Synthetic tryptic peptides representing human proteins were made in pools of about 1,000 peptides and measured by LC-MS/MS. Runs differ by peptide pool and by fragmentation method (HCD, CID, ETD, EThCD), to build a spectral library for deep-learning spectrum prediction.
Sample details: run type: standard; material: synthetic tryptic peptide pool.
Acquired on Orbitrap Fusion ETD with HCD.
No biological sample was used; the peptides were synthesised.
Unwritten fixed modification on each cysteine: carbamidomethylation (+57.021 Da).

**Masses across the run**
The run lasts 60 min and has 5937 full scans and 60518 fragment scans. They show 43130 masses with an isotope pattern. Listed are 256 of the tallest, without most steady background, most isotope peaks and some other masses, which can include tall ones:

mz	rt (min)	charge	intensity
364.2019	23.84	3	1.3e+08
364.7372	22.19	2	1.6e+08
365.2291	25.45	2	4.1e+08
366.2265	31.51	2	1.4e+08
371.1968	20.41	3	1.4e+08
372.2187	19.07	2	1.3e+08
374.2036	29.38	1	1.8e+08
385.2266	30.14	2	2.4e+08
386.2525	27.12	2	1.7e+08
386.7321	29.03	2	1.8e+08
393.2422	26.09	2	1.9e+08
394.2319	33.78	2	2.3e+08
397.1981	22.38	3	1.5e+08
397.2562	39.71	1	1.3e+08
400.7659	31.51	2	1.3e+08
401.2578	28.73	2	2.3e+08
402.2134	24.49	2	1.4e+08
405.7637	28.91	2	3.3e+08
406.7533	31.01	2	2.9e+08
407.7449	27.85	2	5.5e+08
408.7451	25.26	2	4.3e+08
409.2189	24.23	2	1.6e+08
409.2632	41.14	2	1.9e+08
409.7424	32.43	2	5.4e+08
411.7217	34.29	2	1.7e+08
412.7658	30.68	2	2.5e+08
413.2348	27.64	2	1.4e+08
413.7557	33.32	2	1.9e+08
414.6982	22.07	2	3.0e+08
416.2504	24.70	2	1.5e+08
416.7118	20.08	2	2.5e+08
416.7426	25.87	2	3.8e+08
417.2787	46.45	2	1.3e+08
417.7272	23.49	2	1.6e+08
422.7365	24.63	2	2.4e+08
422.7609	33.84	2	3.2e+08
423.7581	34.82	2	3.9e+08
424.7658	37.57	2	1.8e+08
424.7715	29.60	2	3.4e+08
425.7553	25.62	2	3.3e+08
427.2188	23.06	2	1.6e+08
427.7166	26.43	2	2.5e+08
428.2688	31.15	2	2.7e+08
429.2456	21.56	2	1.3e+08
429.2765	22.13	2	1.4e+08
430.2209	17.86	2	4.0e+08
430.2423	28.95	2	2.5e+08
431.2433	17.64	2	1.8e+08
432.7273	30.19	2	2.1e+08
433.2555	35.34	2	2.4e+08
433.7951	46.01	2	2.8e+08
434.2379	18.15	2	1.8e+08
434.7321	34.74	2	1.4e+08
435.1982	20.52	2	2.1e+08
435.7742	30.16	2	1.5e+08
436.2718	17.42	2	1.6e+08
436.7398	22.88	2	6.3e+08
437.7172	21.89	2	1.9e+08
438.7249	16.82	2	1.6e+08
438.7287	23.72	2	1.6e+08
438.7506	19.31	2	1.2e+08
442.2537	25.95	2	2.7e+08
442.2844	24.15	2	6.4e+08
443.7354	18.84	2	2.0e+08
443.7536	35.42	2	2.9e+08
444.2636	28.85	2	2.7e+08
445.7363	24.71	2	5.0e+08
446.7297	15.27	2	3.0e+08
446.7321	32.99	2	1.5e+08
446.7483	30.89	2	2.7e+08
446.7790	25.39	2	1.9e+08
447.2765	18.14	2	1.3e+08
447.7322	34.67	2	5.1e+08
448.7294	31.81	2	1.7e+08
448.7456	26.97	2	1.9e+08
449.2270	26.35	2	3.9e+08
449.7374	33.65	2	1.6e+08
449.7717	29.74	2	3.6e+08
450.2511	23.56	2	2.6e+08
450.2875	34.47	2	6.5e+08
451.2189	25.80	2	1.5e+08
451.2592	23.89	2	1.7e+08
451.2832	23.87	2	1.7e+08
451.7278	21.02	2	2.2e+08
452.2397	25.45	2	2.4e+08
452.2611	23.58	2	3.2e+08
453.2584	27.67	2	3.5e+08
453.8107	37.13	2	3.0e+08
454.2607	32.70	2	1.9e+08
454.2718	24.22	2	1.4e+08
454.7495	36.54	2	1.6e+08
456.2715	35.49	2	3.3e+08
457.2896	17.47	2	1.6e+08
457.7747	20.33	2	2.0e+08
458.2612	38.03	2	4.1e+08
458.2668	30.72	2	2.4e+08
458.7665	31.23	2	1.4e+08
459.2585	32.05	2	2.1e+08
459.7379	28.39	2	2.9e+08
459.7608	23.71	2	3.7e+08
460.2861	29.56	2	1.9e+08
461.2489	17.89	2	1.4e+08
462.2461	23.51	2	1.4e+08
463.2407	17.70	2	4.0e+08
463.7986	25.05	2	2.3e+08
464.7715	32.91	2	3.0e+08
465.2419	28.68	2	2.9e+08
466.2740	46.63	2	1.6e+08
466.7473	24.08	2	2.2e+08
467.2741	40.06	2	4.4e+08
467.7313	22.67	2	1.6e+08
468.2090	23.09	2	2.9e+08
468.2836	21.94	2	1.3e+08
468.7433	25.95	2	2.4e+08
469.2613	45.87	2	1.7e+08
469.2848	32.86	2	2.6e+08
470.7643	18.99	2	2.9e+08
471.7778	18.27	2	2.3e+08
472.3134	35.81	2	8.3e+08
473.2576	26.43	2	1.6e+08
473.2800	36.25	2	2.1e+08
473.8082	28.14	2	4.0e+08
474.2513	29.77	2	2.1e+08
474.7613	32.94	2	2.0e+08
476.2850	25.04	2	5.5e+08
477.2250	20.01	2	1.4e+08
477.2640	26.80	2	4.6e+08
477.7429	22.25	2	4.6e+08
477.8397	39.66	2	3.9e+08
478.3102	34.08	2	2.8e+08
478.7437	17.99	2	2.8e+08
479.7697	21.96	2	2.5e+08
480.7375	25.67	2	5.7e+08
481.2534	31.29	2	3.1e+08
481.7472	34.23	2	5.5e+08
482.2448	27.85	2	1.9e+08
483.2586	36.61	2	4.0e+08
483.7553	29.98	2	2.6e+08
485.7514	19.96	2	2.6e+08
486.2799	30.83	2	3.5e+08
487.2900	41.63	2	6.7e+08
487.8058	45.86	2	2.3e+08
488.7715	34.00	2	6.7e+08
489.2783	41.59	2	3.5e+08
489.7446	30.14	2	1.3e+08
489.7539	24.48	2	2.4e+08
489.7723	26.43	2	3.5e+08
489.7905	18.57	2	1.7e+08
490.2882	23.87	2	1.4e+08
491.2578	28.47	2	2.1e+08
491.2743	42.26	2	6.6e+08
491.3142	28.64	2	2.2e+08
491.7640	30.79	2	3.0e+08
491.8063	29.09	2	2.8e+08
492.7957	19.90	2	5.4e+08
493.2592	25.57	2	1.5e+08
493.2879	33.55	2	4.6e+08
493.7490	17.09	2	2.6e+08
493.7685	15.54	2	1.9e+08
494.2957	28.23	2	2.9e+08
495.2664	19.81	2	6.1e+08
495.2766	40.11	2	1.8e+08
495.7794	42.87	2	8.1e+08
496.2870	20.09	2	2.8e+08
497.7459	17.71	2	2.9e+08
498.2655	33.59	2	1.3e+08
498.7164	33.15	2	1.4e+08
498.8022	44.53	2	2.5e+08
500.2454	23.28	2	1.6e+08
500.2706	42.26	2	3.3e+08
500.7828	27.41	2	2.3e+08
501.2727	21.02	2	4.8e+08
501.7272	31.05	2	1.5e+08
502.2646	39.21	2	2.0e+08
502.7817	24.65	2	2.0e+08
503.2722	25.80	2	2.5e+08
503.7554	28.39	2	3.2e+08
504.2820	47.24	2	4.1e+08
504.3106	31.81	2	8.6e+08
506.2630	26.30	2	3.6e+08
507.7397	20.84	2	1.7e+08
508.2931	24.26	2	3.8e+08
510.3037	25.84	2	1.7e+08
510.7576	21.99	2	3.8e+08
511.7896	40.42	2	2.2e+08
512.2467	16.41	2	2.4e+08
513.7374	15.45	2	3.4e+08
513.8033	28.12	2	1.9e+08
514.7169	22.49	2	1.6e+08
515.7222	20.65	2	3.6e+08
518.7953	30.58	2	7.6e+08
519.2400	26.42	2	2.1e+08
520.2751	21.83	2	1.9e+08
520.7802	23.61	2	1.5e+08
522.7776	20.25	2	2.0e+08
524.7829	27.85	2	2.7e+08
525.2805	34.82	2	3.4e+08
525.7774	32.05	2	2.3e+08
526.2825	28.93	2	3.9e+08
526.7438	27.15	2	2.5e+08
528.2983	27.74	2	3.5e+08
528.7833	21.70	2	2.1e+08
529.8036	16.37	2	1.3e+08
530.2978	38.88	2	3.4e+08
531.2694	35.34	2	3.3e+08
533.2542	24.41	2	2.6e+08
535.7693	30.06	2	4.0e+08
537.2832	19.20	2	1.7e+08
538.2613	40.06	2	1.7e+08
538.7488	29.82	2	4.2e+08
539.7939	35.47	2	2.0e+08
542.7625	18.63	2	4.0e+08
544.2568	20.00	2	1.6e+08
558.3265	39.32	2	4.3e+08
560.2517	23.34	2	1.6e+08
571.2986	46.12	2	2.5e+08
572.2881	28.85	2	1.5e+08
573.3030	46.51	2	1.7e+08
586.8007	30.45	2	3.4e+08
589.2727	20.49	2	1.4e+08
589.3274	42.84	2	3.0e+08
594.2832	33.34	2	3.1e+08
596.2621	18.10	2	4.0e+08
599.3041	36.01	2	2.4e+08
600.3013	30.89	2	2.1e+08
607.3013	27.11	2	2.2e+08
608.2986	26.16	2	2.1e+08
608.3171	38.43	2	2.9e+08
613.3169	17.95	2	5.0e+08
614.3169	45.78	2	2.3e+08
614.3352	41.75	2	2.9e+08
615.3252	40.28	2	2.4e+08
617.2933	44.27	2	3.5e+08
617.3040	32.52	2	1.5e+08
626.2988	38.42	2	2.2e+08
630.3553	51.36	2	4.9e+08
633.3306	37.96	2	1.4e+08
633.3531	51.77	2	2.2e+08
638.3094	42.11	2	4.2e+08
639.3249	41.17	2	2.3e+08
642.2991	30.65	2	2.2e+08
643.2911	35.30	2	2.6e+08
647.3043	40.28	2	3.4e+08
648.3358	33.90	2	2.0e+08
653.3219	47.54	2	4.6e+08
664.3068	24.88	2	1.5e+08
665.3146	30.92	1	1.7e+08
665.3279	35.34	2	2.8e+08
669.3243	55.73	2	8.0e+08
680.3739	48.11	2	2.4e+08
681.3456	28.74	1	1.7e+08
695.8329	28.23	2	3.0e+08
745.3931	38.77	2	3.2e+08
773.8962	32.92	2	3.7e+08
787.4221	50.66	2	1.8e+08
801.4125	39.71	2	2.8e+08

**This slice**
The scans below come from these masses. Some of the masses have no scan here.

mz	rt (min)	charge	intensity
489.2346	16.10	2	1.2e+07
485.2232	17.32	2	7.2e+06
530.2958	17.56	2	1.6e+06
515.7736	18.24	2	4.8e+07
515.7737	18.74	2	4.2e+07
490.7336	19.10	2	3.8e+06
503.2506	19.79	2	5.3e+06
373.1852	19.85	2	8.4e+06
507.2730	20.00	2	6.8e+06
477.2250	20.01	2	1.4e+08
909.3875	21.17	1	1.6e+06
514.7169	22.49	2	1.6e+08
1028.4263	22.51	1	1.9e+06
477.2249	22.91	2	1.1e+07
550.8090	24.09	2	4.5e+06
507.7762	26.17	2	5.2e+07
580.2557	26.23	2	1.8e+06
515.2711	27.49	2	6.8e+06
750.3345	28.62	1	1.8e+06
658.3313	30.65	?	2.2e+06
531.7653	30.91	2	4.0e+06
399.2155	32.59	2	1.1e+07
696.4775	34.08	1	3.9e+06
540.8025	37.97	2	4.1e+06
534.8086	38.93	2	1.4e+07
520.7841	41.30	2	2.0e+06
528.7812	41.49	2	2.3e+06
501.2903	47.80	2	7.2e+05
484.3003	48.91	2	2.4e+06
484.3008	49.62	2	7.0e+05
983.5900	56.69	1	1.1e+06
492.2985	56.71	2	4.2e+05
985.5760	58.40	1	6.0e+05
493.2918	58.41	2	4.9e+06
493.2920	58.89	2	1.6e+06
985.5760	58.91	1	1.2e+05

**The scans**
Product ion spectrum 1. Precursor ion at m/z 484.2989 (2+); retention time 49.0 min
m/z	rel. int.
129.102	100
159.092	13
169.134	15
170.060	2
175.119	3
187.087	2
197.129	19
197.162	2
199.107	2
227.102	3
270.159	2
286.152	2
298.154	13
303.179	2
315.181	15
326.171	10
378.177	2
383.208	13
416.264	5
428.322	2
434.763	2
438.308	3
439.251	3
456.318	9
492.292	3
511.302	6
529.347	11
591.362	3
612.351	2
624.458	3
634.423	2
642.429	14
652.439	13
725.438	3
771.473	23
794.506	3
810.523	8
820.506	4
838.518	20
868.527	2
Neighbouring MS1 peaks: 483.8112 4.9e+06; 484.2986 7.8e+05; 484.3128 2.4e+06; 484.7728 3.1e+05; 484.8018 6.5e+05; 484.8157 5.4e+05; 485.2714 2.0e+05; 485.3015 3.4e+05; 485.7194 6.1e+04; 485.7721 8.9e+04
Peak assignments: none made
Possible peptides: no reliable match

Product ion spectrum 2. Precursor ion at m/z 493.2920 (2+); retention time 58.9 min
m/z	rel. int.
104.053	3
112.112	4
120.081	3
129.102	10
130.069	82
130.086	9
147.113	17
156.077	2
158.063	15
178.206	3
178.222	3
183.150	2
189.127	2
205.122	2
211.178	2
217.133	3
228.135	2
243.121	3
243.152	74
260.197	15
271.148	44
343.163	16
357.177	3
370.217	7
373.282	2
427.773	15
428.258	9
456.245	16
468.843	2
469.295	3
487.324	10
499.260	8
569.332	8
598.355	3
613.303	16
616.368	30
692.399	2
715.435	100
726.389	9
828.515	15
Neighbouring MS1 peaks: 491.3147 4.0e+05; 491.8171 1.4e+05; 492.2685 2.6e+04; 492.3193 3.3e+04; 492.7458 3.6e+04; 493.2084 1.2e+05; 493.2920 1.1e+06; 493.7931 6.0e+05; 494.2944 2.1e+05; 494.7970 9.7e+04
Peak assignments: imm. M at 104.053, y1-H2O at 129.102, a1 at 130.069, y1-NH3 at 130.086, y1 at 147.113, b1 at 158.063, int(NI) at 228.135, a2 at 243.152, y2 at 260.197, b2 at 271.148, int(VEN) at 343.163, int(ENI) at 357.177, b3 at 370.217, y3 at 373.282, int(LVEN) at 456.245, y4 at 487.324, b4 at 499.260, y5-H2O at 598.355, b5 at 613.303, y5 at 616.368, y6 at 715.435, b6 at 726.389, y7 at 828.515
Possible peptides:
- [+26.0157]-MLVENILK (confidence 90%)

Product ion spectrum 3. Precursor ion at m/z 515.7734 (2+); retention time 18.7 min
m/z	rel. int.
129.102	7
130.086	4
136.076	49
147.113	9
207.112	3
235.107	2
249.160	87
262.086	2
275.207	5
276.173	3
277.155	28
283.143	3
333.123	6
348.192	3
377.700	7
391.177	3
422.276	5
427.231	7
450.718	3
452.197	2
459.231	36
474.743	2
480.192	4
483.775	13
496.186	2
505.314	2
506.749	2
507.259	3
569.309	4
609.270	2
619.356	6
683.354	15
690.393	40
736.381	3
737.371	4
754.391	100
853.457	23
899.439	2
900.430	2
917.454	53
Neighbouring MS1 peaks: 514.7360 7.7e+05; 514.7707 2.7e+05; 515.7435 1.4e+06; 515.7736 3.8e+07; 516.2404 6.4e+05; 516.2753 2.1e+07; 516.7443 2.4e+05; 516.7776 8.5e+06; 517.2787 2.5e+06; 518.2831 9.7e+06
Peak assignments: y1-H2O at 129.102, y1-NH3 at 130.086, imm. Y at 136.076, y1 at 147.113, int(YA-CO) at 207.112, int(YA) at 235.107, a2 at 249.160, int(NM[+15.9949]) at 262.086, y2 at 275.207, b2 at 277.155, int(ANM[+15.9949]) at 333.123, b3 at 348.192, y6++ at 377.700, y3 at 422.276, y7-CH4SO++ at 427.231, y7-NH3++ at 450.718, y7++ at 459.231, int(ANM[+15.9949]F) at 480.192, precursor-CH4SO++ at 483.775, int(YANM[+15.9949]) at 496.186, y4-CH4SO at 505.314, precursor-NH3++ at 507.259, y4 at 569.309, b5 at 609.270, y5-CH4SO at 619.356, y5 at 683.354, y6-CH4SO at 690.393, y6-NH3 at 737.371, y6 at 754.391, y7-CH4SO at 853.457, y7-NH3 at 900.430, y7 at 917.454
Possible peptides:
- IYANM[+15.9949]FKK (confidence 99%)

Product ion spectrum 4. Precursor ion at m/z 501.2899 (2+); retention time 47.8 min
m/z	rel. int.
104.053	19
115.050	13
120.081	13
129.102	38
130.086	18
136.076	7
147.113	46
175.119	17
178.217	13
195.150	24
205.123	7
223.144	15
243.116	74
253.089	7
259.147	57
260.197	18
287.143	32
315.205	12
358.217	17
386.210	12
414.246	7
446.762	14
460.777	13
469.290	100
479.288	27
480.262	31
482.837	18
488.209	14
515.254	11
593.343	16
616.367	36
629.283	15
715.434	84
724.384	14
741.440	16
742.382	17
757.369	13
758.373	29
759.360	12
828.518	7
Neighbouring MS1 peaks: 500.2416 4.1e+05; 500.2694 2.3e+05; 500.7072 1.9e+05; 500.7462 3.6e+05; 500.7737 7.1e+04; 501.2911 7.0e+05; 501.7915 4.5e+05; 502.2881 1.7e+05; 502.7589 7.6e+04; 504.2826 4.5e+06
Compared with scan 2, the neutral mass is about 16.00 Da heavier. The peaks in common include that scan's y1, y2, y5, y6 and y7. Moved by the same mass: scan 2's b2 to 287.143, b3 to 386.210, b4 to 515.254, b6 to 742.382.
Peak assignments: imm. M at 104.053, y1-H2O at 129.102, y1-NH3 at 130.086, y1 at 147.113, b2-CH4SO at 223.144, a2 at 259.147, y2 at 260.197, b2 at 287.143, y6++ at 358.217, b3 at 386.210, precursor-CH4SO++ at 469.290, b4 at 515.254, y5 at 616.367, y6 at 715.434, b6 at 742.382, y7 at 828.518
Possible peptides:
- [+26.0157]-M[+15.9949]LVENILK (confidence 90%)

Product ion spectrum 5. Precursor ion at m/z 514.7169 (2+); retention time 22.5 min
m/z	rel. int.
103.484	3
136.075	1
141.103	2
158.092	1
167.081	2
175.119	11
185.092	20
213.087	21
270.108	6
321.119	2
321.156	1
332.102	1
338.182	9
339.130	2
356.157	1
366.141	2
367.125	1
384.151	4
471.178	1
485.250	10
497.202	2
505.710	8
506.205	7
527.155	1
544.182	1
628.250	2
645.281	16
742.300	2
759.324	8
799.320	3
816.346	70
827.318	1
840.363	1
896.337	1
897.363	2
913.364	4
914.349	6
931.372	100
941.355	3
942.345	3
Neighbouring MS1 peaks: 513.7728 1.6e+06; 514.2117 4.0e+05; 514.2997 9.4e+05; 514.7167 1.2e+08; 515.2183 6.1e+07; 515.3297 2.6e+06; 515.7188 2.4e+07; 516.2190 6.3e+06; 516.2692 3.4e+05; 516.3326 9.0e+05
Peak assignments: imm. Y at 136.075, y1-NH3 at 158.092, y1 at 175.119, a2 at 185.092, b2 at 213.087, b3 at 270.108, y2-NH3 at 321.156, int(GNC) at 332.102, y2 at 338.182, a4 at 356.157, b4-H2O at 366.141, b4-NH3 at 367.125, b4 at 384.151, y3 at 485.250, precursor-H2O++ at 505.710, precursor-NH3++ at 506.205, b5-NH3 at 527.155, b5 at 544.182, y4-NH3 at 628.250, y4 at 645.281, y5-NH3 at 742.300, y5 at 759.324, y6-NH3 at 799.320, y6 at 816.346, y7-H2O at 913.364, y7-NH3 at 914.349, y7 at 931.372
Possible peptides:
- PDGNCFYR (confidence 99%)

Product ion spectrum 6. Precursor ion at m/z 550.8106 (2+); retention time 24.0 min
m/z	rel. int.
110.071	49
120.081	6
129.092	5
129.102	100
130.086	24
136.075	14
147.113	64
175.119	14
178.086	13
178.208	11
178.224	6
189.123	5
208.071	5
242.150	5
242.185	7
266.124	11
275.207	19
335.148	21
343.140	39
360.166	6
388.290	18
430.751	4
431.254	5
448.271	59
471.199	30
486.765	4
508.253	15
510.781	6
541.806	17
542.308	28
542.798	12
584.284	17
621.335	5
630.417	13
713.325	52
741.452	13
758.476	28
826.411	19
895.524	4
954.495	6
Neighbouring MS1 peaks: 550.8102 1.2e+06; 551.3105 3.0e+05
Peak assignments: imm. H at 110.071, y1-H2O at 129.102, y1-NH3 at 130.086, imm. Y at 136.075, y1 at 147.113, a1 at 178.086, int(QL) at 242.150, int(IK) at 242.185, int(HQ) at 266.124, y2 at 275.207, b2 at 343.140, y3 at 388.290, y7++ at 448.271, b3 at 471.199, int(HQLE) at 508.253, precursor-H2O++ at 541.806, b4 at 584.284, y5 at 630.417, b5 at 713.325, y6-NH3 at 741.452, y6 at 758.476, b6 at 826.411, y7 at 895.524, b7 at 954.495
Possible peptides:
- [+42.0106]-YHQLEIKK (confidence 90%)

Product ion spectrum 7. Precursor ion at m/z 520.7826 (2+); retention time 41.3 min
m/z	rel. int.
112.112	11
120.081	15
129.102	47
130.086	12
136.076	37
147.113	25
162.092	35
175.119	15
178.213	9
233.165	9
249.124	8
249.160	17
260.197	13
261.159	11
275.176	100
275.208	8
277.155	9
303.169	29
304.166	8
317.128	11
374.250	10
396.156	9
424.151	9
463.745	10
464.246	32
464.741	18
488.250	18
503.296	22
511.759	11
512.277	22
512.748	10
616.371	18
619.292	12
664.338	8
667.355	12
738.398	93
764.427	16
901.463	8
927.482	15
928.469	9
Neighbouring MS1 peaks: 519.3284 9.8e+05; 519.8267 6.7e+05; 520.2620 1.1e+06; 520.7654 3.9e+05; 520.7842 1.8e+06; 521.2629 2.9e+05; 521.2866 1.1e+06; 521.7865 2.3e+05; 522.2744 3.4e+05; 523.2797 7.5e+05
Compared with scan 3, the neutral mass is about 10.02 Da heavier. Shared peaks include that scan's y1 and y2. Shifted by that mass: that scan's b5 to 619.292.
Peak assignments: a1 at 112.112, imm. F at 120.081, y1-H2O at 129.102, y1-NH3 at 130.086, imm. Y at 136.076, y1 at 147.113, a2 at 275.176, y2 at 275.208, b2 at 303.169, int(ANM) at 317.128, b4 at 488.250, precursor-NH3++ at 512.277, b5 at 619.292, y5 at 667.355, y6 at 738.398, y7 at 901.463
Possible peptides:
- [+26.0157]-IYANMFKK (confidence 80%)

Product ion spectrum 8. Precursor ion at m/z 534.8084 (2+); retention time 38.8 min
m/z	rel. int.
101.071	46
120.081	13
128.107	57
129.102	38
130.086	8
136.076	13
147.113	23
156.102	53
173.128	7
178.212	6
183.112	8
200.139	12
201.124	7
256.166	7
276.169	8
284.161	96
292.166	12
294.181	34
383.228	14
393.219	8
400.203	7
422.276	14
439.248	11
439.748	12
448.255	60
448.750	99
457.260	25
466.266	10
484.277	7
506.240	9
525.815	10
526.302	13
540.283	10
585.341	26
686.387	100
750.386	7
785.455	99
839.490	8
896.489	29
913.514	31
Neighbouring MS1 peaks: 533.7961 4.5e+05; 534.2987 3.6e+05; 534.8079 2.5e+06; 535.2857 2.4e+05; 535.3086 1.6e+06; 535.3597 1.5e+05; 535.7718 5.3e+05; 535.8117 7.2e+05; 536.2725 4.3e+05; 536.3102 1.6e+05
Peak assignments: imm. Q at 101.071, imm. F at 120.081, a1 at 128.107, y1-H2O at 129.102, y1-NH3 at 130.086, imm. Y at 136.076, y1 at 147.113, b1 at 156.102, int(VT-CO) at 173.128, int(VT-H2O) at 183.112, int(VT) at 201.124, a2 at 256.166, y2-H2O at 276.169, b2 at 284.161, int(YK) at 292.166, y2 at 294.181, b3 at 383.228, y3 at 422.276, y7-H2O++ at 448.255, y7-NH3++ at 448.750, y7++ at 457.260, b4-H2O at 466.266, b4 at 484.277, int(TYKF) at 540.283, y4 at 585.341, y5 at 686.387, y6 at 785.455, y7-NH3 at 896.489, y7 at 913.514
Possible peptides:
- [+42.0106]-LQVTYKFK (confidence 90%)

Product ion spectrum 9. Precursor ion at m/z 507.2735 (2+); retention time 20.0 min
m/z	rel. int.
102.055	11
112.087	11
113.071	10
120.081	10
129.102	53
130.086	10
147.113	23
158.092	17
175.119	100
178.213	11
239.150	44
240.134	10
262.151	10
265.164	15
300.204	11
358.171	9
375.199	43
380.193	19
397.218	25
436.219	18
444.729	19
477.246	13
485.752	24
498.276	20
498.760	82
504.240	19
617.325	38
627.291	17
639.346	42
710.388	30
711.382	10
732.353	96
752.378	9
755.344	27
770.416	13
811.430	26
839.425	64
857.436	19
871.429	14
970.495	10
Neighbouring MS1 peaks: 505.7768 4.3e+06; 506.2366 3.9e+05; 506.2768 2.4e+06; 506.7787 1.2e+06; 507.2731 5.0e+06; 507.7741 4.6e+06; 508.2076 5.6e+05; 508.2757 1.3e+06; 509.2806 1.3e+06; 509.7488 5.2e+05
Peak assignments: imm. E at 102.055, imm. R-NH3 at 112.087, y1-NH3 at 158.092, y1 at 175.119, b2-NH3 at 265.164, y3-NH3 at 358.171, y3 at 375.199, b3-NH3 at 380.193, b3 at 397.218, y7-NH3++ at 436.219, y7++ at 444.729, precursor-NH3++ at 498.760, y4 at 504.240, y5 at 617.325, b5 at 639.346, b6 at 710.388, y6 at 732.353, a7 at 811.430, b7 at 839.425, y7-NH3 at 871.429
Possible peptides:
- [+26.0157]-VRDLEAER (confidence 90%)

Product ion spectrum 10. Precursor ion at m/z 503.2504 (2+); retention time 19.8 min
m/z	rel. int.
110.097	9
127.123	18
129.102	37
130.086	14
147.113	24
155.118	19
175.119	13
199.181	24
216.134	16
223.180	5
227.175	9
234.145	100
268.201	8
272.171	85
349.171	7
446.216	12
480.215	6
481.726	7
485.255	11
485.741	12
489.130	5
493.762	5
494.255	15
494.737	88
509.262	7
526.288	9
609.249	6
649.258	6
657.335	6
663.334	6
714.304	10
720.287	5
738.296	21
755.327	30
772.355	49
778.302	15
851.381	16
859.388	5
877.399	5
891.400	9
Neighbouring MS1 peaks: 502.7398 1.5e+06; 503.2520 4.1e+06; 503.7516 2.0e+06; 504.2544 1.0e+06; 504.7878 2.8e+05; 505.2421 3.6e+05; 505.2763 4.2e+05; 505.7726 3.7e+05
Peak assignments: a1 at 127.123, y1-H2O at 129.102, y1-NH3 at 130.086, y1 at 147.113, b1 at 155.118, y2-H2O at 216.134, y2 at 234.145, b2 at 268.201, y3 at 349.171, y4 at 480.215, precursor-NH3++ at 494.737, b4-NH3 at 509.262, b4 at 526.288, y5 at 609.249, b5 at 657.335, y6-H2O at 720.287, y6 at 738.296, b6-NH3 at 755.327, b6 at 772.355, y7 at 851.381, b7 at 859.388
Possible peptides:
- [+26.0157]-KLEEMDSK (confidence 90%)

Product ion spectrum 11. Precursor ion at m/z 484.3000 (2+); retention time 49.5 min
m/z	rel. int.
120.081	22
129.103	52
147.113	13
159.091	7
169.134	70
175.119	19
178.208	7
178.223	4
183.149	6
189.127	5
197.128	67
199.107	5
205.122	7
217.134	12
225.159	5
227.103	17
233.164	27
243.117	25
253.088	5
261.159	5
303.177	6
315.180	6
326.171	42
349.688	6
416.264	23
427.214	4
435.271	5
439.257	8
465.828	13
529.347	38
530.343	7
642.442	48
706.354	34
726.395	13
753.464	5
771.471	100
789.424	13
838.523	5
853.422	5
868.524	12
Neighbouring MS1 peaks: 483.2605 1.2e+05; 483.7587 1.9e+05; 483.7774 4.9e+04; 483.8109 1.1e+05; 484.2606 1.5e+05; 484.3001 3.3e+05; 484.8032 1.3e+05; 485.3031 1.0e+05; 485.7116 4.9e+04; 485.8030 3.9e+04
Peak assignments: a2 at 169.134, y1 at 175.119, b2 at 197.128, y2 at 303.177, b3 at 326.171, y3 at 416.264, b4 at 439.257, y4 at 529.347, y6-H2O at 753.464, y6 at 771.471
Possible peptides:
- [+26.0157]-VAELLLQR (confidence 45%)

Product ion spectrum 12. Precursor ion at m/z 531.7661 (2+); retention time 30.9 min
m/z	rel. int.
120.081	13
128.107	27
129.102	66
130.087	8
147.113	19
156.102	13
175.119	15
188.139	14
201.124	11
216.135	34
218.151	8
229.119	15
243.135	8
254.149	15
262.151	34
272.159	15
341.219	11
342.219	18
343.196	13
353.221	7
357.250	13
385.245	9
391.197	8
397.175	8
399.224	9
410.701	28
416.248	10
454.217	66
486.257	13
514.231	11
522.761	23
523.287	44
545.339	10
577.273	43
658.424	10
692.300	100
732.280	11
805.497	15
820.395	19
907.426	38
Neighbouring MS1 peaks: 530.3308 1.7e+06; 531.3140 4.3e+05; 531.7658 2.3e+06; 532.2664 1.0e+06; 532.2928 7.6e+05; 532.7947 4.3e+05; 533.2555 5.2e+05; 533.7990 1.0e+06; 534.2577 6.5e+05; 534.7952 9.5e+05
Peak assignments: a1 at 128.107, b1 at 156.102, y1 at 175.119, int(SK-CO) at 188.139, int(SK) at 216.135, b2 at 243.135, y2 at 262.151, b3-H2O at 353.221, y3 at 391.197, y6++ at 410.701, y7++ at 454.217, b4 at 486.257, precursor-H2O++ at 522.761, y4 at 577.273, y5 at 692.300, y6 at 820.395, y7 at 907.426
Possible peptides:
- [+42.0106]-LSKDWESR (confidence 90%)

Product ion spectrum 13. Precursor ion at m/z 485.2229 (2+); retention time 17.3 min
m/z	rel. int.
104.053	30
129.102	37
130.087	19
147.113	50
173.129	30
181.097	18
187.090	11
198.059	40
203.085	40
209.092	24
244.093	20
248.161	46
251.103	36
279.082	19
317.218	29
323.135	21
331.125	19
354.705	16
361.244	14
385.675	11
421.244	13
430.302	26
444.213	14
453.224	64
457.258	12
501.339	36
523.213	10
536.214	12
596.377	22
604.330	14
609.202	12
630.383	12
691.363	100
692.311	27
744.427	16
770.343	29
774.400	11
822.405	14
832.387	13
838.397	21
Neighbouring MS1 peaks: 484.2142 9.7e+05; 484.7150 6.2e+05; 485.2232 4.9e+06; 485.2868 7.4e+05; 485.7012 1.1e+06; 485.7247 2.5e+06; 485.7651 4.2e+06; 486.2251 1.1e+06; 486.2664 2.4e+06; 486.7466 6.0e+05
Peak assignments: imm. M at 104.053, y1-H2O at 129.102, y1-NH3 at 130.087, y1 at 147.113, y2 at 248.161, b2 at 279.082, int(SNE) at 331.125, y3 at 361.244, precursor-CH4SO++ at 453.224, y5 at 604.330, b5 at 609.202, y6 at 691.363, y7 at 822.405
Possible peptides:
- M[+15.9949]MSNEITK (confidence 65%)
- MM[+15.9949]SNEITK (confidence 35%)

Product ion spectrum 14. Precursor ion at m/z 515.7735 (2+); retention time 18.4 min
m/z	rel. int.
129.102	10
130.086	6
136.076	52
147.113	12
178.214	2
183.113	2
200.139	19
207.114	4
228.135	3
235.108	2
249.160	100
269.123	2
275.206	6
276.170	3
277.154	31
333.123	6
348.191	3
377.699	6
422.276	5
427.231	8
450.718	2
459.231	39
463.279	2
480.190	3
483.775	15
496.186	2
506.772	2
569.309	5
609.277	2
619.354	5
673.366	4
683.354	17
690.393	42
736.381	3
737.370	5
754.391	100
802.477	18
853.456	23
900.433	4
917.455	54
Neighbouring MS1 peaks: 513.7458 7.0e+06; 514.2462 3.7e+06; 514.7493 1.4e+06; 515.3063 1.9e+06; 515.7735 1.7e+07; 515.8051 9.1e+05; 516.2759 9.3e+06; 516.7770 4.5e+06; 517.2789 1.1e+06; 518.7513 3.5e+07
Same precursor as scan 3 and at about the same time. Recurring here: scan 3's y2, y3, y4, y5, y6, y6++, y7 and y7++.
Peak assignments: y1-H2O at 129.102, y1-NH3 at 130.086, imm. Y at 136.076, y1 at 147.113, int(YA-CO) at 207.114, int(YA) at 235.108, a2 at 249.160, y2 at 275.206, int(FK) at 276.170, b2 at 277.154, int(ANM[+15.9949]) at 333.123, b3 at 348.191, y6++ at 377.699, y3 at 422.276, y7-CH4SO++ at 427.231, y7-NH3++ at 450.718, y7++ at 459.231, int(ANM[+15.9949]F) at 480.190, precursor-CH4SO++ at 483.775, int(YANM[+15.9949]) at 496.186, precursor-H2O++ at 506.772, y4 at 569.309, y5-CH4SO at 619.354, y5 at 683.354, y6-CH4SO at 690.393, y6-NH3 at 737.370, y6 at 754.391, y7-CH4SO at 853.456, y7-NH3 at 900.433, y7 at 917.455
Possible peptides:
- IYANM[+15.9949]FKK (confidence 99%)

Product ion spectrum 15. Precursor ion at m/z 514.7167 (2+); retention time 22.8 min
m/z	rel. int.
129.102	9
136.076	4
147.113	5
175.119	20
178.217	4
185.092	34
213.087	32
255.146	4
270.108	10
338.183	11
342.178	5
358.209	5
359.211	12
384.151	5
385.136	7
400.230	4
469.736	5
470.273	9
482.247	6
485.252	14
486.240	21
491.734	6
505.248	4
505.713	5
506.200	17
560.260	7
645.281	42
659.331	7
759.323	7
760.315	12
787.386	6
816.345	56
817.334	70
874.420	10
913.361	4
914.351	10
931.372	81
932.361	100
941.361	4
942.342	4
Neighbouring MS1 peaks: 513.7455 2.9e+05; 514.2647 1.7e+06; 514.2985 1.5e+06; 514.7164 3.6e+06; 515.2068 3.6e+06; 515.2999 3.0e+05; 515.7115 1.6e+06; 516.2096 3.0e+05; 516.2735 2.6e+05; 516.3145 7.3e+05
The same precursor as scan 5 and at about the same time. Recurring here: scan 5's b4, y1, y2, y3, y4, y5, y6 and y7.
Peak assignments: imm. Y at 136.076, y1 at 175.119, a2 at 185.092, b2 at 213.087, b3 at 270.108, y2 at 338.183, b4 at 384.151, y3 at 485.252, precursor-H2O++ at 505.713, precursor-NH3++ at 506.200, y4 at 645.281, y5 at 759.323, y6 at 816.345, y7-H2O at 913.361, y7-NH3 at 914.351, y7 at 931.372
Possible peptides:
- PDGNCFYR (confidence 99%)

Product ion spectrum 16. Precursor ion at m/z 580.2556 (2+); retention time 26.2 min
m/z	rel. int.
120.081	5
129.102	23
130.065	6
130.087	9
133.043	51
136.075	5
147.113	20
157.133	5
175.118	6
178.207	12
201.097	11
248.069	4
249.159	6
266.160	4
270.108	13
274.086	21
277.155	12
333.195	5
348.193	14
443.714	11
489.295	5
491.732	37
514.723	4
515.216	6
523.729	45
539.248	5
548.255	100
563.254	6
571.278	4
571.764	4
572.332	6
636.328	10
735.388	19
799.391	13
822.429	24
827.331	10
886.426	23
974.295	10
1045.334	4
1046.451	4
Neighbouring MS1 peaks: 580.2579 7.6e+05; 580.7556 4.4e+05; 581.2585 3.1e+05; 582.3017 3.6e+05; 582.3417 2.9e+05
Peak assignments: y1-H2O at 129.102, y1-NH3 at 130.087, imm. C(cam) at 133.043, imm. Y at 136.075, y1 at 147.113, b2 at 274.086, y2 at 333.195, y6++ at 443.714, y3 at 489.295, y7-CH4SO++ at 491.732, y7-H2O++ at 514.723, y7-NH3++ at 515.216, y7++ at 523.729, precursor-CH4SO++ at 548.255, y4-CH4SO at 572.332, y4 at 636.328, y5 at 799.391, y6-CH4SO at 822.429, b6 at 827.331, y6 at 886.426, y7 at 1046.451
Possible peptides:
- [+42.0106]-ACSYM[+15.9949]RWK (confidence 90%)

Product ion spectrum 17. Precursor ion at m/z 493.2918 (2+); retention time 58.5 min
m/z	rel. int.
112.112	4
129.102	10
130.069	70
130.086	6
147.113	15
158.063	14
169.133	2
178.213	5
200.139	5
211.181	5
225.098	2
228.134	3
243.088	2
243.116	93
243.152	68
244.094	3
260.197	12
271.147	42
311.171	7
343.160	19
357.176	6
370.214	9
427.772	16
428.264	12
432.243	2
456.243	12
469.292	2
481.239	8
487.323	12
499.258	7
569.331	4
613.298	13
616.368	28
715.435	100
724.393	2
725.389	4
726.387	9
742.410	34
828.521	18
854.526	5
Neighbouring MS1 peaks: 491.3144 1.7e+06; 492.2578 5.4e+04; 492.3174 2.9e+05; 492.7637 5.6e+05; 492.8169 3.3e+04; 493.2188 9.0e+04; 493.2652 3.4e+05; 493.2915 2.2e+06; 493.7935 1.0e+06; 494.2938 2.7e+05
Same precursor as scan 2 and at about the same time. The peaks in common include that scan's b5, b6, y1, y2, y4, y5, y6 and y7.
Peak assignments: y1-H2O at 129.102, a1 at 130.069, y1-NH3 at 130.086, y1 at 147.113, b1 at 158.063, int(NI-CO) at 200.139, int(NI) at 228.134, a2 at 243.152, int(EN) at 244.094, y2 at 260.197, b2 at 271.147, int(VEN) at 343.160, int(ENI) at 357.176, b3 at 370.214, int(LVEN) at 456.243, y4 at 487.323, b4 at 499.258, b5 at 613.298, y5 at 616.368, y6 at 715.435, b6 at 726.387, y7 at 828.521
Possible peptides:
- [+26.0157]-MLVENILK (confidence 85%)

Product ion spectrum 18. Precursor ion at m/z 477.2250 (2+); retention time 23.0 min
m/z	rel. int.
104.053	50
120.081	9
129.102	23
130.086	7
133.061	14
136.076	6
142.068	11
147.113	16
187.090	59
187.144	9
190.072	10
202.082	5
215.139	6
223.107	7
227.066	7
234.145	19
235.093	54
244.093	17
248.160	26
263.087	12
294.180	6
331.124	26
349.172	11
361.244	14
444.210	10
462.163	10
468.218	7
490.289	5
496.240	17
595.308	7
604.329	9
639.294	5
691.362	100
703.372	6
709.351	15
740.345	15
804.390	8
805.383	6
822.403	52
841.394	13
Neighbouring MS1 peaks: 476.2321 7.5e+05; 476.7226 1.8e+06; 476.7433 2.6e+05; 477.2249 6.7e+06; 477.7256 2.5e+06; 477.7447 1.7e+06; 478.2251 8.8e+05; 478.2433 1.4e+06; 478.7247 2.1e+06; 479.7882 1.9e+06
Peak assignments: imm. M at 104.053, y1-H2O at 129.102, y1-NH3 at 130.086, y1 at 147.113, int(IT-CO) at 187.144, int(SN) at 202.082, int(IT) at 215.139, a2 at 235.093, int(NE) at 244.093, y2 at 248.160, b2 at 263.087, int(SNE) at 331.124, y3 at 361.244, int(SNEI) at 444.210, int(MSNE) at 462.163, precursor-H2O++ at 468.218, y4 at 490.289, y5 at 604.329, y6 at 691.362, y7-H2O at 804.390, y7-NH3 at 805.383, y7 at 822.403
Possible peptides:
- MMSNEITK (confidence 99%)

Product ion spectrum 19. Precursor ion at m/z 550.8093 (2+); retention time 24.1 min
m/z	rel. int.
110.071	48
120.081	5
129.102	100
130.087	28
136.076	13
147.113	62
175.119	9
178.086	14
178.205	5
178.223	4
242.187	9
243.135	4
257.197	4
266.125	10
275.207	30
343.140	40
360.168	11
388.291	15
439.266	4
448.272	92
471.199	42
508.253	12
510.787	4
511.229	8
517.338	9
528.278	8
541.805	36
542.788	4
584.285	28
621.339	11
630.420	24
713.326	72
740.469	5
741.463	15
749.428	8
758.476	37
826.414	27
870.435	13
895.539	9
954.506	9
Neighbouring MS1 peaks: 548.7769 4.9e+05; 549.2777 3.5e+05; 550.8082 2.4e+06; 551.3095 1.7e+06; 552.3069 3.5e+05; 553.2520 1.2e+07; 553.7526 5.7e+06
The same precursor as scan 6 and at about the same time. The peaks in common include scan 6's b7, y1, y2, y3, y5, y6, y7 and y7++.
Peak assignments: imm. H at 110.071, y1-H2O at 129.102, y1-NH3 at 130.087, imm. Y at 136.076, y1 at 147.113, a1 at 178.086, int(IK) at 242.187, int(LE) at 243.135, y2-H2O at 257.197, int(HQ) at 266.125, y2 at 275.207, b2 at 343.140, y3 at 388.291, y7-H2O++ at 439.266, y7++ at 448.272, b3 at 471.199, int(HQLE) at 508.253, y4 at 517.338, precursor-H2O++ at 541.805, b4 at 584.285, y5 at 630.420, b5 at 713.326, y6-H2O at 740.469, y6 at 758.476, b6 at 826.414, y7 at 895.539, b7 at 954.506
Possible peptides:
- [+42.0106]-YHQLEIKK (confidence 85%)

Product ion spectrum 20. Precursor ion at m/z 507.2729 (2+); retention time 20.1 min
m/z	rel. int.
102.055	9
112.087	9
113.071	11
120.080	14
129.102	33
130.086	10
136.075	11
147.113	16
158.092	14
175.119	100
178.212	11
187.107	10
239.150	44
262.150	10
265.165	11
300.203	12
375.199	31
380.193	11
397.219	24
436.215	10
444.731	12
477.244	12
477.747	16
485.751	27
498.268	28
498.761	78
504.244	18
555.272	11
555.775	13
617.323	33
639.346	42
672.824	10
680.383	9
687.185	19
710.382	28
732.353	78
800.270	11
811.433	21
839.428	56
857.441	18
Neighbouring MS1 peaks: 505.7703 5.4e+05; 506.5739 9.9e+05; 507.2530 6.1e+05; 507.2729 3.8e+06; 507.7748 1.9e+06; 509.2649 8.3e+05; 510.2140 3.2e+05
Same precursor as scan 9 and at about the same time. Shared peaks include scan 9's b6, b7, y1, y3, y4, y5, y6 and y7++.
Peak assignments: imm. E at 102.055, imm. R-NH3 at 112.087, y1-NH3 at 158.092, y1 at 175.119, b2-NH3 at 265.165, y3 at 375.199, b3-NH3 at 380.193, b3 at 397.219, y7-NH3++ at 436.215, y7++ at 444.731, precursor-H2O++ at 498.268, precursor-NH3++ at 498.761, y4 at 504.244, y5 at 617.323, b5 at 639.346, b6 at 710.382, y6 at 732.353, a7 at 811.433, b7 at 839.428
Possible peptides:
- [+26.0157]-VRDLEAER (confidence 85%)

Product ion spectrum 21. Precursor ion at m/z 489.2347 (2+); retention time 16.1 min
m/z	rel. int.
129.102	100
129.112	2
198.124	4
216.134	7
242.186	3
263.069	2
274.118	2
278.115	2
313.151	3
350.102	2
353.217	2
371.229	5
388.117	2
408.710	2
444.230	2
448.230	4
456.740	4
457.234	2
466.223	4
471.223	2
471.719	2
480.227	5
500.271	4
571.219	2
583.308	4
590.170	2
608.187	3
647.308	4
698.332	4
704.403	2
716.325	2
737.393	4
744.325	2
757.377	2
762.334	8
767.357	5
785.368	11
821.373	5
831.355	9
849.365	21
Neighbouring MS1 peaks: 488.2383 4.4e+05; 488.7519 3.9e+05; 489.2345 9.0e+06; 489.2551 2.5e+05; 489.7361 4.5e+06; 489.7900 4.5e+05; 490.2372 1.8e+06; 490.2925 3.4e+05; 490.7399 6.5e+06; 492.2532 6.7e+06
Peak assignments: y1-H2O at 129.102, y2-H2O at 198.124, y2 at 216.134, b2 at 242.186, y3-H2O at 313.151, b3-H2O at 353.217, b3 at 371.229, precursor-CH4SO++ at 457.234, precursor-H2O++ at 480.227, b4 at 500.271, b5-CH4SO at 583.308, b5 at 647.308, b6-CH4SO at 698.332, b6-H2O at 744.325, b6 at 762.334, b7-CH4SO at 767.357, y7-CH4SO at 785.368, b7 at 831.355, y7 at 849.365
Possible peptides:
- KLEEM[+15.9949]DS[-18.0106]K (confidence 90%)

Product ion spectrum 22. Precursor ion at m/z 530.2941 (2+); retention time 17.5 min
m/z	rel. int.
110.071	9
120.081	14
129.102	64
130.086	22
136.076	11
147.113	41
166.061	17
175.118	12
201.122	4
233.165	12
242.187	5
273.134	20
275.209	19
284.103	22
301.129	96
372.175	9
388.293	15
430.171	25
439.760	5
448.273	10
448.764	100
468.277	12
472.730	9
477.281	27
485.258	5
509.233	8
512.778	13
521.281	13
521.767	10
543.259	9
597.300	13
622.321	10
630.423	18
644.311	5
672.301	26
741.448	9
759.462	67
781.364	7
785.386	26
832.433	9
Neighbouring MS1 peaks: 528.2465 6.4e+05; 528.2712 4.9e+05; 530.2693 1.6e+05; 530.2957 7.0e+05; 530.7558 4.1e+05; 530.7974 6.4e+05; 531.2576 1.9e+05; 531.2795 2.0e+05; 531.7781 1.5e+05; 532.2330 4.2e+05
Relative to scan 19, the neutral mass is about 41.03 Da lighter. Recurring here: that scan's y1, y2, y3 and y5. Shifted by that mass: that scan's b3 to 430.171, b4 to 543.259, b5 to 672.301, b6 to 785.386.
Peak assignments: imm. H at 110.071, y1-H2O at 129.102, y1-NH3 at 130.086, imm. Y at 136.076, y1 at 147.113, int(IK) at 242.187, a2 at 273.134, y2 at 275.209, b2 at 301.129, int(Q[+0.9840]LE) at 372.175, y3 at 388.293, b3 at 430.171, y7-H2O++ at 439.760, y7++ at 448.764, int(HQ[+0.9840]LE) at 509.233, b4 at 543.259, y5 at 630.423, b5 at 672.301, y6-H2O at 741.448, y6 at 759.462, b6 at 785.386
Possible peptides:
- YHQ[+0.9840]LEIKK (confidence 99%)

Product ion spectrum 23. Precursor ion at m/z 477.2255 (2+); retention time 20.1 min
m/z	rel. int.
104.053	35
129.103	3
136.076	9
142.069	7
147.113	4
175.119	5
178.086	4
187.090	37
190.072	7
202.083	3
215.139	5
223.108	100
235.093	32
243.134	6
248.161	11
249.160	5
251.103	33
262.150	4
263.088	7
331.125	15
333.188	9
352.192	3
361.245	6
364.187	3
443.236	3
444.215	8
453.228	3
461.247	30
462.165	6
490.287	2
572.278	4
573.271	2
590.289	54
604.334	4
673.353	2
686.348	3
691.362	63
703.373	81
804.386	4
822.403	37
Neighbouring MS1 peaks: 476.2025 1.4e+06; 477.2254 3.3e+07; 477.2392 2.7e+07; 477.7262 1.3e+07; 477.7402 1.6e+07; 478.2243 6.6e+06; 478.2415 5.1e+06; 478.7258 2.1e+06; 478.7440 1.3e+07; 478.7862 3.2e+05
Same precursor as scan 18, but 3 min earlier. The peaks in common include scan 18's b2, y1, y2, y3, y4, y5, y6 and y7.
Peak assignments: imm. M at 104.053, y1-H2O at 129.103, y1 at 147.113, a2 at 235.093, y2 at 248.161, b2 at 263.088, int(SNE) at 331.125, y3 at 361.245, int(MSNE) at 462.165, y4 at 490.287, y5 at 604.334, y6-H2O at 673.353, y6 at 691.362, y7-H2O at 804.386, y7 at 822.403
Possible peptides:
- MMSNEITK (confidence 99%)

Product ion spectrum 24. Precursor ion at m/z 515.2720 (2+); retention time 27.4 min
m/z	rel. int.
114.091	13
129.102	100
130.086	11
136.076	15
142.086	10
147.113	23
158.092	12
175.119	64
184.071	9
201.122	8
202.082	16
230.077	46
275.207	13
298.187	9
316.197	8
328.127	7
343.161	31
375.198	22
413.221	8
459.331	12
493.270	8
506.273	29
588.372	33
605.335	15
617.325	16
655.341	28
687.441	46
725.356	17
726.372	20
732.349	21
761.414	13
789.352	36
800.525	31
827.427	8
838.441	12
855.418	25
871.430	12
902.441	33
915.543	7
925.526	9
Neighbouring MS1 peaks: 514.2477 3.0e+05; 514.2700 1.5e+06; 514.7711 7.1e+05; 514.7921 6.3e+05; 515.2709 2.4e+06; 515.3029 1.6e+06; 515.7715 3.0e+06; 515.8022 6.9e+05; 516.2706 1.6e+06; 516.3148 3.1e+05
Relative to scan 9, this peptide measures about 16.00 Da heavier. Shared peaks include that scan's y1, y3, y5 and y6. Moved by the same mass: scan 9's b5 to 655.341, b6 to 726.372, b7 to 855.418.
Peak assignments: a1 at 114.091, b1 at 142.086, y1-NH3 at 158.092, y1 at 175.119, b2 at 298.187, y3 at 375.198, y5 at 617.325, b5 at 655.341, b6 at 726.372, y6 at 732.349, a7 at 827.427, b7 at 855.418, y7-NH3 at 871.430
Possible peptides:
- [+42.0106]-VRDLEAER (confidence 75%)

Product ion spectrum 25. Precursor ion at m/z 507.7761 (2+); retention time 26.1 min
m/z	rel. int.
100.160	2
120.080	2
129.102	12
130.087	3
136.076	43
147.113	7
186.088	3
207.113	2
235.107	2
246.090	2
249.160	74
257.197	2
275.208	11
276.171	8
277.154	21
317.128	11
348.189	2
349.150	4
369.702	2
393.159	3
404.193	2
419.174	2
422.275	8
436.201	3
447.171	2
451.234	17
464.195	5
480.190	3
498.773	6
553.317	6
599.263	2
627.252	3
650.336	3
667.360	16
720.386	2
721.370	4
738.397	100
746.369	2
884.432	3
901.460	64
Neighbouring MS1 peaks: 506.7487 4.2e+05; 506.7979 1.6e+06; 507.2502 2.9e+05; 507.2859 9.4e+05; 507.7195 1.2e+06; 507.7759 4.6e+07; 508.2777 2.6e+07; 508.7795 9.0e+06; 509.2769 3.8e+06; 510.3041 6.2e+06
Relative to scan 3, the neutral mass is about 15.99 Da lighter. Shared peaks include scan 3's b2, b3, y1, y2 and y3. Shifted by that mass, divided by the ion's charge: scan 3's y4 to 553.317, y5 to 667.360, y6 to 738.397, y6++ to 369.702, y7 to 901.460.
Peak assignments: imm. F at 120.080, y1-H2O at 129.102, y1-NH3 at 130.087, imm. Y at 136.076, y1 at 147.113, int(AN) at 186.088, int(YA-CO) at 207.113, int(YA) at 235.107, int(NM) at 246.090, a2 at 249.160, y2-H2O at 257.197, y2 at 275.208, int(FK) at 276.171, b2 at 277.154, int(ANM) at 317.128, b3 at 348.189, int(YAN) at 349.150, y6++ at 369.702, int(NMF) at 393.159, y3 at 422.275, y7++ at 451.234, int(ANMF) at 464.195, int(YANM) at 480.190, precursor-H2O++ at 498.773, y4 at 553.317, y5-NH3 at 650.336, y5 at 667.360, y6-NH3 at 721.370, y6 at 738.397, y7-NH3 at 884.432, y7 at 901.460
Possible peptides:
- IYANMFKK (confidence 99%)

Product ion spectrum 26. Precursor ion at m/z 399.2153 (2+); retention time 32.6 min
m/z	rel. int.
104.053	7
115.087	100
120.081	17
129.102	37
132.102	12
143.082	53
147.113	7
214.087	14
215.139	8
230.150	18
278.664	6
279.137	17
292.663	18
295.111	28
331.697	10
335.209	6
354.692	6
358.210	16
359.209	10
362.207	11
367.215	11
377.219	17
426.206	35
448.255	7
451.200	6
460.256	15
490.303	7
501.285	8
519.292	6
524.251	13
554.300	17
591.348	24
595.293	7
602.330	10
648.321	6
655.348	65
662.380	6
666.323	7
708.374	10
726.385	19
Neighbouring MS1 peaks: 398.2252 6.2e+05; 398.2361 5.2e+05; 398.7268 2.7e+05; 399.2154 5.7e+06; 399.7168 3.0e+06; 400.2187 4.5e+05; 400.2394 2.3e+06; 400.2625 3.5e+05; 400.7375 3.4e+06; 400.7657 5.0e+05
Peak assignments: imm. M at 104.053, a2 at 115.087, imm. F at 120.081, y1 at 132.102, b2 at 143.082, y2-CH4SO at 215.139, int(TK) at 230.150, y2 at 279.137, int(FM[+15.9949]) at 295.111, y6-H2O++ at 354.692, int(TKF-H2O) at 359.209, y3-CH4SO at 362.207, precursor-CH4SO++ at 367.215, int(TKF) at 377.219, y3 at 426.206, int(ATKF) at 448.255, y4-CH4SO at 490.303, b5-H2O at 501.285, b5 at 519.292, int(TKFM[+15.9949]) at 524.251, y4 at 554.300, y5-CH4SO at 591.348, b6-CH4SO at 602.330, b6-H2O at 648.321, y5 at 655.348, b6 at 666.323, y6-H2O at 708.374, y6 at 726.385
Possible peptides:
- AATKFM[+15.9949]L (confidence 99%)

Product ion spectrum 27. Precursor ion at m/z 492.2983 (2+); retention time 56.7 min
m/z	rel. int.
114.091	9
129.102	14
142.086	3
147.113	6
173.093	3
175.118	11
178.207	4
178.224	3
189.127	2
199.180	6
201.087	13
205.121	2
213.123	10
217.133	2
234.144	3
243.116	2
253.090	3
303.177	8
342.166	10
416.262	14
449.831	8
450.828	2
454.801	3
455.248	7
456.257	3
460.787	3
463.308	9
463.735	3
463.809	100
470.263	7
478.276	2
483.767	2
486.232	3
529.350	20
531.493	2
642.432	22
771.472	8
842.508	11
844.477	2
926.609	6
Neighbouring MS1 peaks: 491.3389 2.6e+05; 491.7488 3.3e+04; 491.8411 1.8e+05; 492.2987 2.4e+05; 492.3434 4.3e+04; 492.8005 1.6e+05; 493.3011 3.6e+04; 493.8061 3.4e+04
Peak assignments: a1 at 114.091, b1 at 142.086, y1 at 175.118, b2 at 213.123, y2 at 303.177, b3 at 342.166, y3 at 416.262, b4 at 455.248, y4 at 529.350, y5 at 642.432, y6 at 771.472, y7 at 842.508
Possible peptides:
- [+42.0106]-VAELLLQR (confidence 90%)

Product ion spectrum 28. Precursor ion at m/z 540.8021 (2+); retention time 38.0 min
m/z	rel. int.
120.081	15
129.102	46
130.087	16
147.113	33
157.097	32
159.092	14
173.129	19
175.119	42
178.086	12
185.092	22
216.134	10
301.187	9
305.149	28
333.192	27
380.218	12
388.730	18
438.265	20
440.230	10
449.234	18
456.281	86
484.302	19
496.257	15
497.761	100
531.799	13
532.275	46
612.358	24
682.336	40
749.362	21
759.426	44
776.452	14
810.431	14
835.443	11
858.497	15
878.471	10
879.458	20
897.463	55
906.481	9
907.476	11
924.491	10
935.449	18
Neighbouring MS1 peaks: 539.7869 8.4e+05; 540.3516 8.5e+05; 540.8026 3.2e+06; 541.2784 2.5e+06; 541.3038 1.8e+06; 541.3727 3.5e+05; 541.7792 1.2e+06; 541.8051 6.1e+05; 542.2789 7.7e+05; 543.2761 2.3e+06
Peak assignments: imm. F at 120.081, y1 at 175.119, a1 at 178.086, b2 at 305.149, y6-NH3++ at 380.218, y6++ at 388.730, y7++ at 438.265, y4-NH3 at 484.302, precursor-H2O++ at 531.799, y5-NH3 at 612.358, y6-NH3 at 759.426, y6 at 776.452, b6 at 835.443, y7-NH3 at 858.497, b7 at 906.481
Possible peptides:
- [+42.0106]-YVFQVRAR (confidence 80%)

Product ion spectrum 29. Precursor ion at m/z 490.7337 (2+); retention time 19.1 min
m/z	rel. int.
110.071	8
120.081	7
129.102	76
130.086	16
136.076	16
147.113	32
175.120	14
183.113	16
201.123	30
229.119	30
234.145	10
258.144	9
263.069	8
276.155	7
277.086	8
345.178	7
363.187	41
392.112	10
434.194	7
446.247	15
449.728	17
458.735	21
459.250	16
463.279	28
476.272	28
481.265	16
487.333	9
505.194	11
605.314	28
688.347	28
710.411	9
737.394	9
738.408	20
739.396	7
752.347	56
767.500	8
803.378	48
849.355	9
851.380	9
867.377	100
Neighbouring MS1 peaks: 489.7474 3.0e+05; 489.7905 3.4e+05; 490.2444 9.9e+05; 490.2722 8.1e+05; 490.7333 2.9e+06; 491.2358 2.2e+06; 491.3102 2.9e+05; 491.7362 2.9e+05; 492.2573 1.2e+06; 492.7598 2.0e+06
Peak assignments: y1-H2O at 129.102, y1-NH3 at 130.086, y1 at 147.113, a2 at 201.123, b2 at 229.119, y2-H2O at 258.144, int(N[+0.9840]M[+15.9949]) at 263.069, y2 at 276.155, int(M[+15.9949]E) at 277.086, y3-H2O at 345.178, y3 at 363.187, int(N[+0.9840]M[+15.9949]E) at 392.112, y7++ at 434.194, precursor-CH4SO++ at 458.735, y4-NH3 at 459.250, y4 at 476.272, b4 at 505.194, y5 at 605.314, y6-CH4SO at 688.347, y6 at 752.347, y7-CH4SO at 803.378, y7-H2O at 849.355, y7 at 867.377
Possible peptides:
- LN[+0.9840]M[+15.9949]ELSEK (confidence 99%)

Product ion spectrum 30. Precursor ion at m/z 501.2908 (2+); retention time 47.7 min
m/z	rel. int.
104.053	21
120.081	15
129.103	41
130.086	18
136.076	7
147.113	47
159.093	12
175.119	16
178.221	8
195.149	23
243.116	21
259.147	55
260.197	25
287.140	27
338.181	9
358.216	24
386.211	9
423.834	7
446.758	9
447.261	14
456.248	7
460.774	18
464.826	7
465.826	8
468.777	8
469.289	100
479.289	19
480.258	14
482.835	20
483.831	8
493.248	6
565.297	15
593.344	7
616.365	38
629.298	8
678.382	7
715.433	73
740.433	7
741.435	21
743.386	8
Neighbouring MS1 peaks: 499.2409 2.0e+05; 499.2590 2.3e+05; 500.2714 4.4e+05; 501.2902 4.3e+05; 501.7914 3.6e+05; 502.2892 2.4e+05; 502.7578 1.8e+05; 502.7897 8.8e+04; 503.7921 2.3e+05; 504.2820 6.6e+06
The same precursor as scan 4 and at about the same time. The peaks in common include scan 4's b2, b3, y1, y2, y5, y6 and y6++.
Peak assignments: imm. M at 104.053, y1-H2O at 129.103, y1-NH3 at 130.086, y1 at 147.113, a2 at 259.147, y2 at 260.197, b2 at 287.140, y6++ at 358.216, b3 at 386.211, int(LVEN) at 456.248, precursor-CH4SO++ at 469.289, b5-CH4SO at 565.297, y5 at 616.365, b5 at 629.298, b6-CH4SO at 678.382, y6 at 715.433
Possible peptides:
- [+26.0157]-M[+15.9949]LVENILK (confidence 85%)

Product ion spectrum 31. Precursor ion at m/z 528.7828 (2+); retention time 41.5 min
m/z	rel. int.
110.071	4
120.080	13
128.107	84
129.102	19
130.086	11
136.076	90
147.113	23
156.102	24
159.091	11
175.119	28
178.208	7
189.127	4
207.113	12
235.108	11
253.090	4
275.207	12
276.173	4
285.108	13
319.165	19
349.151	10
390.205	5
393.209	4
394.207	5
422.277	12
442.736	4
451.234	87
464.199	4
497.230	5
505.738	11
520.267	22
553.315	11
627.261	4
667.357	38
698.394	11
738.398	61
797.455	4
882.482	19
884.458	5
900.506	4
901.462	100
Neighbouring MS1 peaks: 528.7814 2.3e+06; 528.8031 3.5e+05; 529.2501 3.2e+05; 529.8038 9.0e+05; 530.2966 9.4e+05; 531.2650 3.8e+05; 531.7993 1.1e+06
Against scan 25, this peptide measures about 42.01 Da heavier. Shared peaks include that scan's y1, y2, y3, y4, y5, y6, y7 and y7++. Moved by the same mass: that scan's b2 to 319.165, b3 to 390.205.
Peak assignments: imm. F at 120.080, a1 at 128.107, y1-H2O at 129.102, y1-NH3 at 130.086, imm. Y at 136.076, y1 at 147.113, b1 at 156.102, int(YA-CO) at 207.113, int(YA) at 235.108, y2 at 275.207, int(FK) at 276.173, b2 at 319.165, int(YAN) at 349.151, b3 at 390.205, y3 at 422.277, y7++ at 451.234, int(ANMF) at 464.199, precursor-NH3++ at 520.267, y4 at 553.315, y5 at 667.357, y6 at 738.398, y7 at 901.462
Possible peptides:
- [+42.0106]-IYANMFKK (confidence 85%)

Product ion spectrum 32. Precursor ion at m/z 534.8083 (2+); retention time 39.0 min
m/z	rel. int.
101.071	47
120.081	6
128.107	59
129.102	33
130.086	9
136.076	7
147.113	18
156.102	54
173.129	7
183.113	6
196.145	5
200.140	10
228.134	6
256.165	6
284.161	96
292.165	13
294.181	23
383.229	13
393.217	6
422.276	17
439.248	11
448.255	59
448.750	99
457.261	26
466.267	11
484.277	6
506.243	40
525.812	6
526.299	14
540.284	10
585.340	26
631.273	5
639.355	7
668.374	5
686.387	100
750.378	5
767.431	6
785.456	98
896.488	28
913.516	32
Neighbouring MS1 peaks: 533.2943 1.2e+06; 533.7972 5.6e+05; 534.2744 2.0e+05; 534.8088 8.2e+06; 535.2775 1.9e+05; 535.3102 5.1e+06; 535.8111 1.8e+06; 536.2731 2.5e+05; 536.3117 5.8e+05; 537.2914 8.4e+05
The same precursor as scan 8 and at about the same time. Recurring here: that scan's y1, y2, y3, y4, y5, y6, y7 and y7++.
Peak assignments: imm. Q at 101.071, imm. F at 120.081, a1 at 128.107, y1-H2O at 129.102, y1-NH3 at 130.086, imm. Y at 136.076, y1 at 147.113, b1 at 156.102, int(QV-CO) at 200.140, int(QV) at 228.134, a2 at 256.165, b2 at 284.161, int(YK) at 292.165, y2 at 294.181, b3 at 383.229, y3 at 422.276, y7-H2O++ at 448.255, y7-NH3++ at 448.750, y7++ at 457.261, b4-H2O at 466.267, b4 at 484.277, precursor-NH3++ at 526.299, int(TYKF) at 540.284, y4 at 585.340, y5-H2O at 668.374, y5 at 686.387, y6 at 785.456, y7-NH3 at 896.488, y7 at 913.516
Possible peptides:
- [+42.0106]-LQVTYKFK (confidence 90%)

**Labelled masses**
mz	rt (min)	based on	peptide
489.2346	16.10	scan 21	KLEEM[+15.9949]DS[-18.0106]K
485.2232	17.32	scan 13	M[+15.9949]MSNEITK (site uncertain)
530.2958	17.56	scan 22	YHQ[+0.9840]LEIKK
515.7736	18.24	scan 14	IYANM[+15.9949]FKK
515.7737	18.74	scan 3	IYANM[+15.9949]FKK
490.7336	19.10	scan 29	LN[+0.9840]M[+15.9949]ELSEK
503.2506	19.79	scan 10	[+26.0157]-KLEEMDSK
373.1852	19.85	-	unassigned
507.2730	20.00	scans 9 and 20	[+26.0157]-VRDLEAER
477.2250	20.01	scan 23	MMSNEITK
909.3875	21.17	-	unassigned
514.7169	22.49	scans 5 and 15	PDGNCFYR
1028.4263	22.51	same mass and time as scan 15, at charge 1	PDGNCFYR
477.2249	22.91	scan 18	MMSNEITK
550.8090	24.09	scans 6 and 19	[+42.0106]-YHQLEIKK
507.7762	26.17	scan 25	IYANMFKK
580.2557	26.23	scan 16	[+42.0106]-ACSYM[+15.9949]RWK
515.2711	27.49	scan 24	[+42.0106]-VRDLEAER (uncertain)
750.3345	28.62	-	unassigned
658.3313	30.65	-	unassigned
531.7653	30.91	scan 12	[+42.0106]-LSKDWESR
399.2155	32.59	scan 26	AATKFM[+15.9949]L
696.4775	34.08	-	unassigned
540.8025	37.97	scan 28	[+42.0106]-YVFQVRAR (uncertain)
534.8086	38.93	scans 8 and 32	[+42.0106]-LQVTYKFK
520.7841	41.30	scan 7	[+26.0157]-IYANMFKK (uncertain)
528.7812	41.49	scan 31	[+42.0106]-IYANMFKK
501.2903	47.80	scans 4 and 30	[+26.0157]-M[+15.9949]LVENILK
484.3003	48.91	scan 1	unassigned
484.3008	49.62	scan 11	[+26.0157]-VAELLLQR (only a guess)
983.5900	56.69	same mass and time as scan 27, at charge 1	[+42.0106]-VAELLLQR
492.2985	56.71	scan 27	[+42.0106]-VAELLLQR
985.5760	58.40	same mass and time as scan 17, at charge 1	[+26.0157]-MLVENILK
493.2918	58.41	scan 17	[+26.0157]-MLVENILK
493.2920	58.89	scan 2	[+26.0157]-MLVENILK
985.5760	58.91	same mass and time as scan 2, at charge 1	[+26.0157]-MLVENILK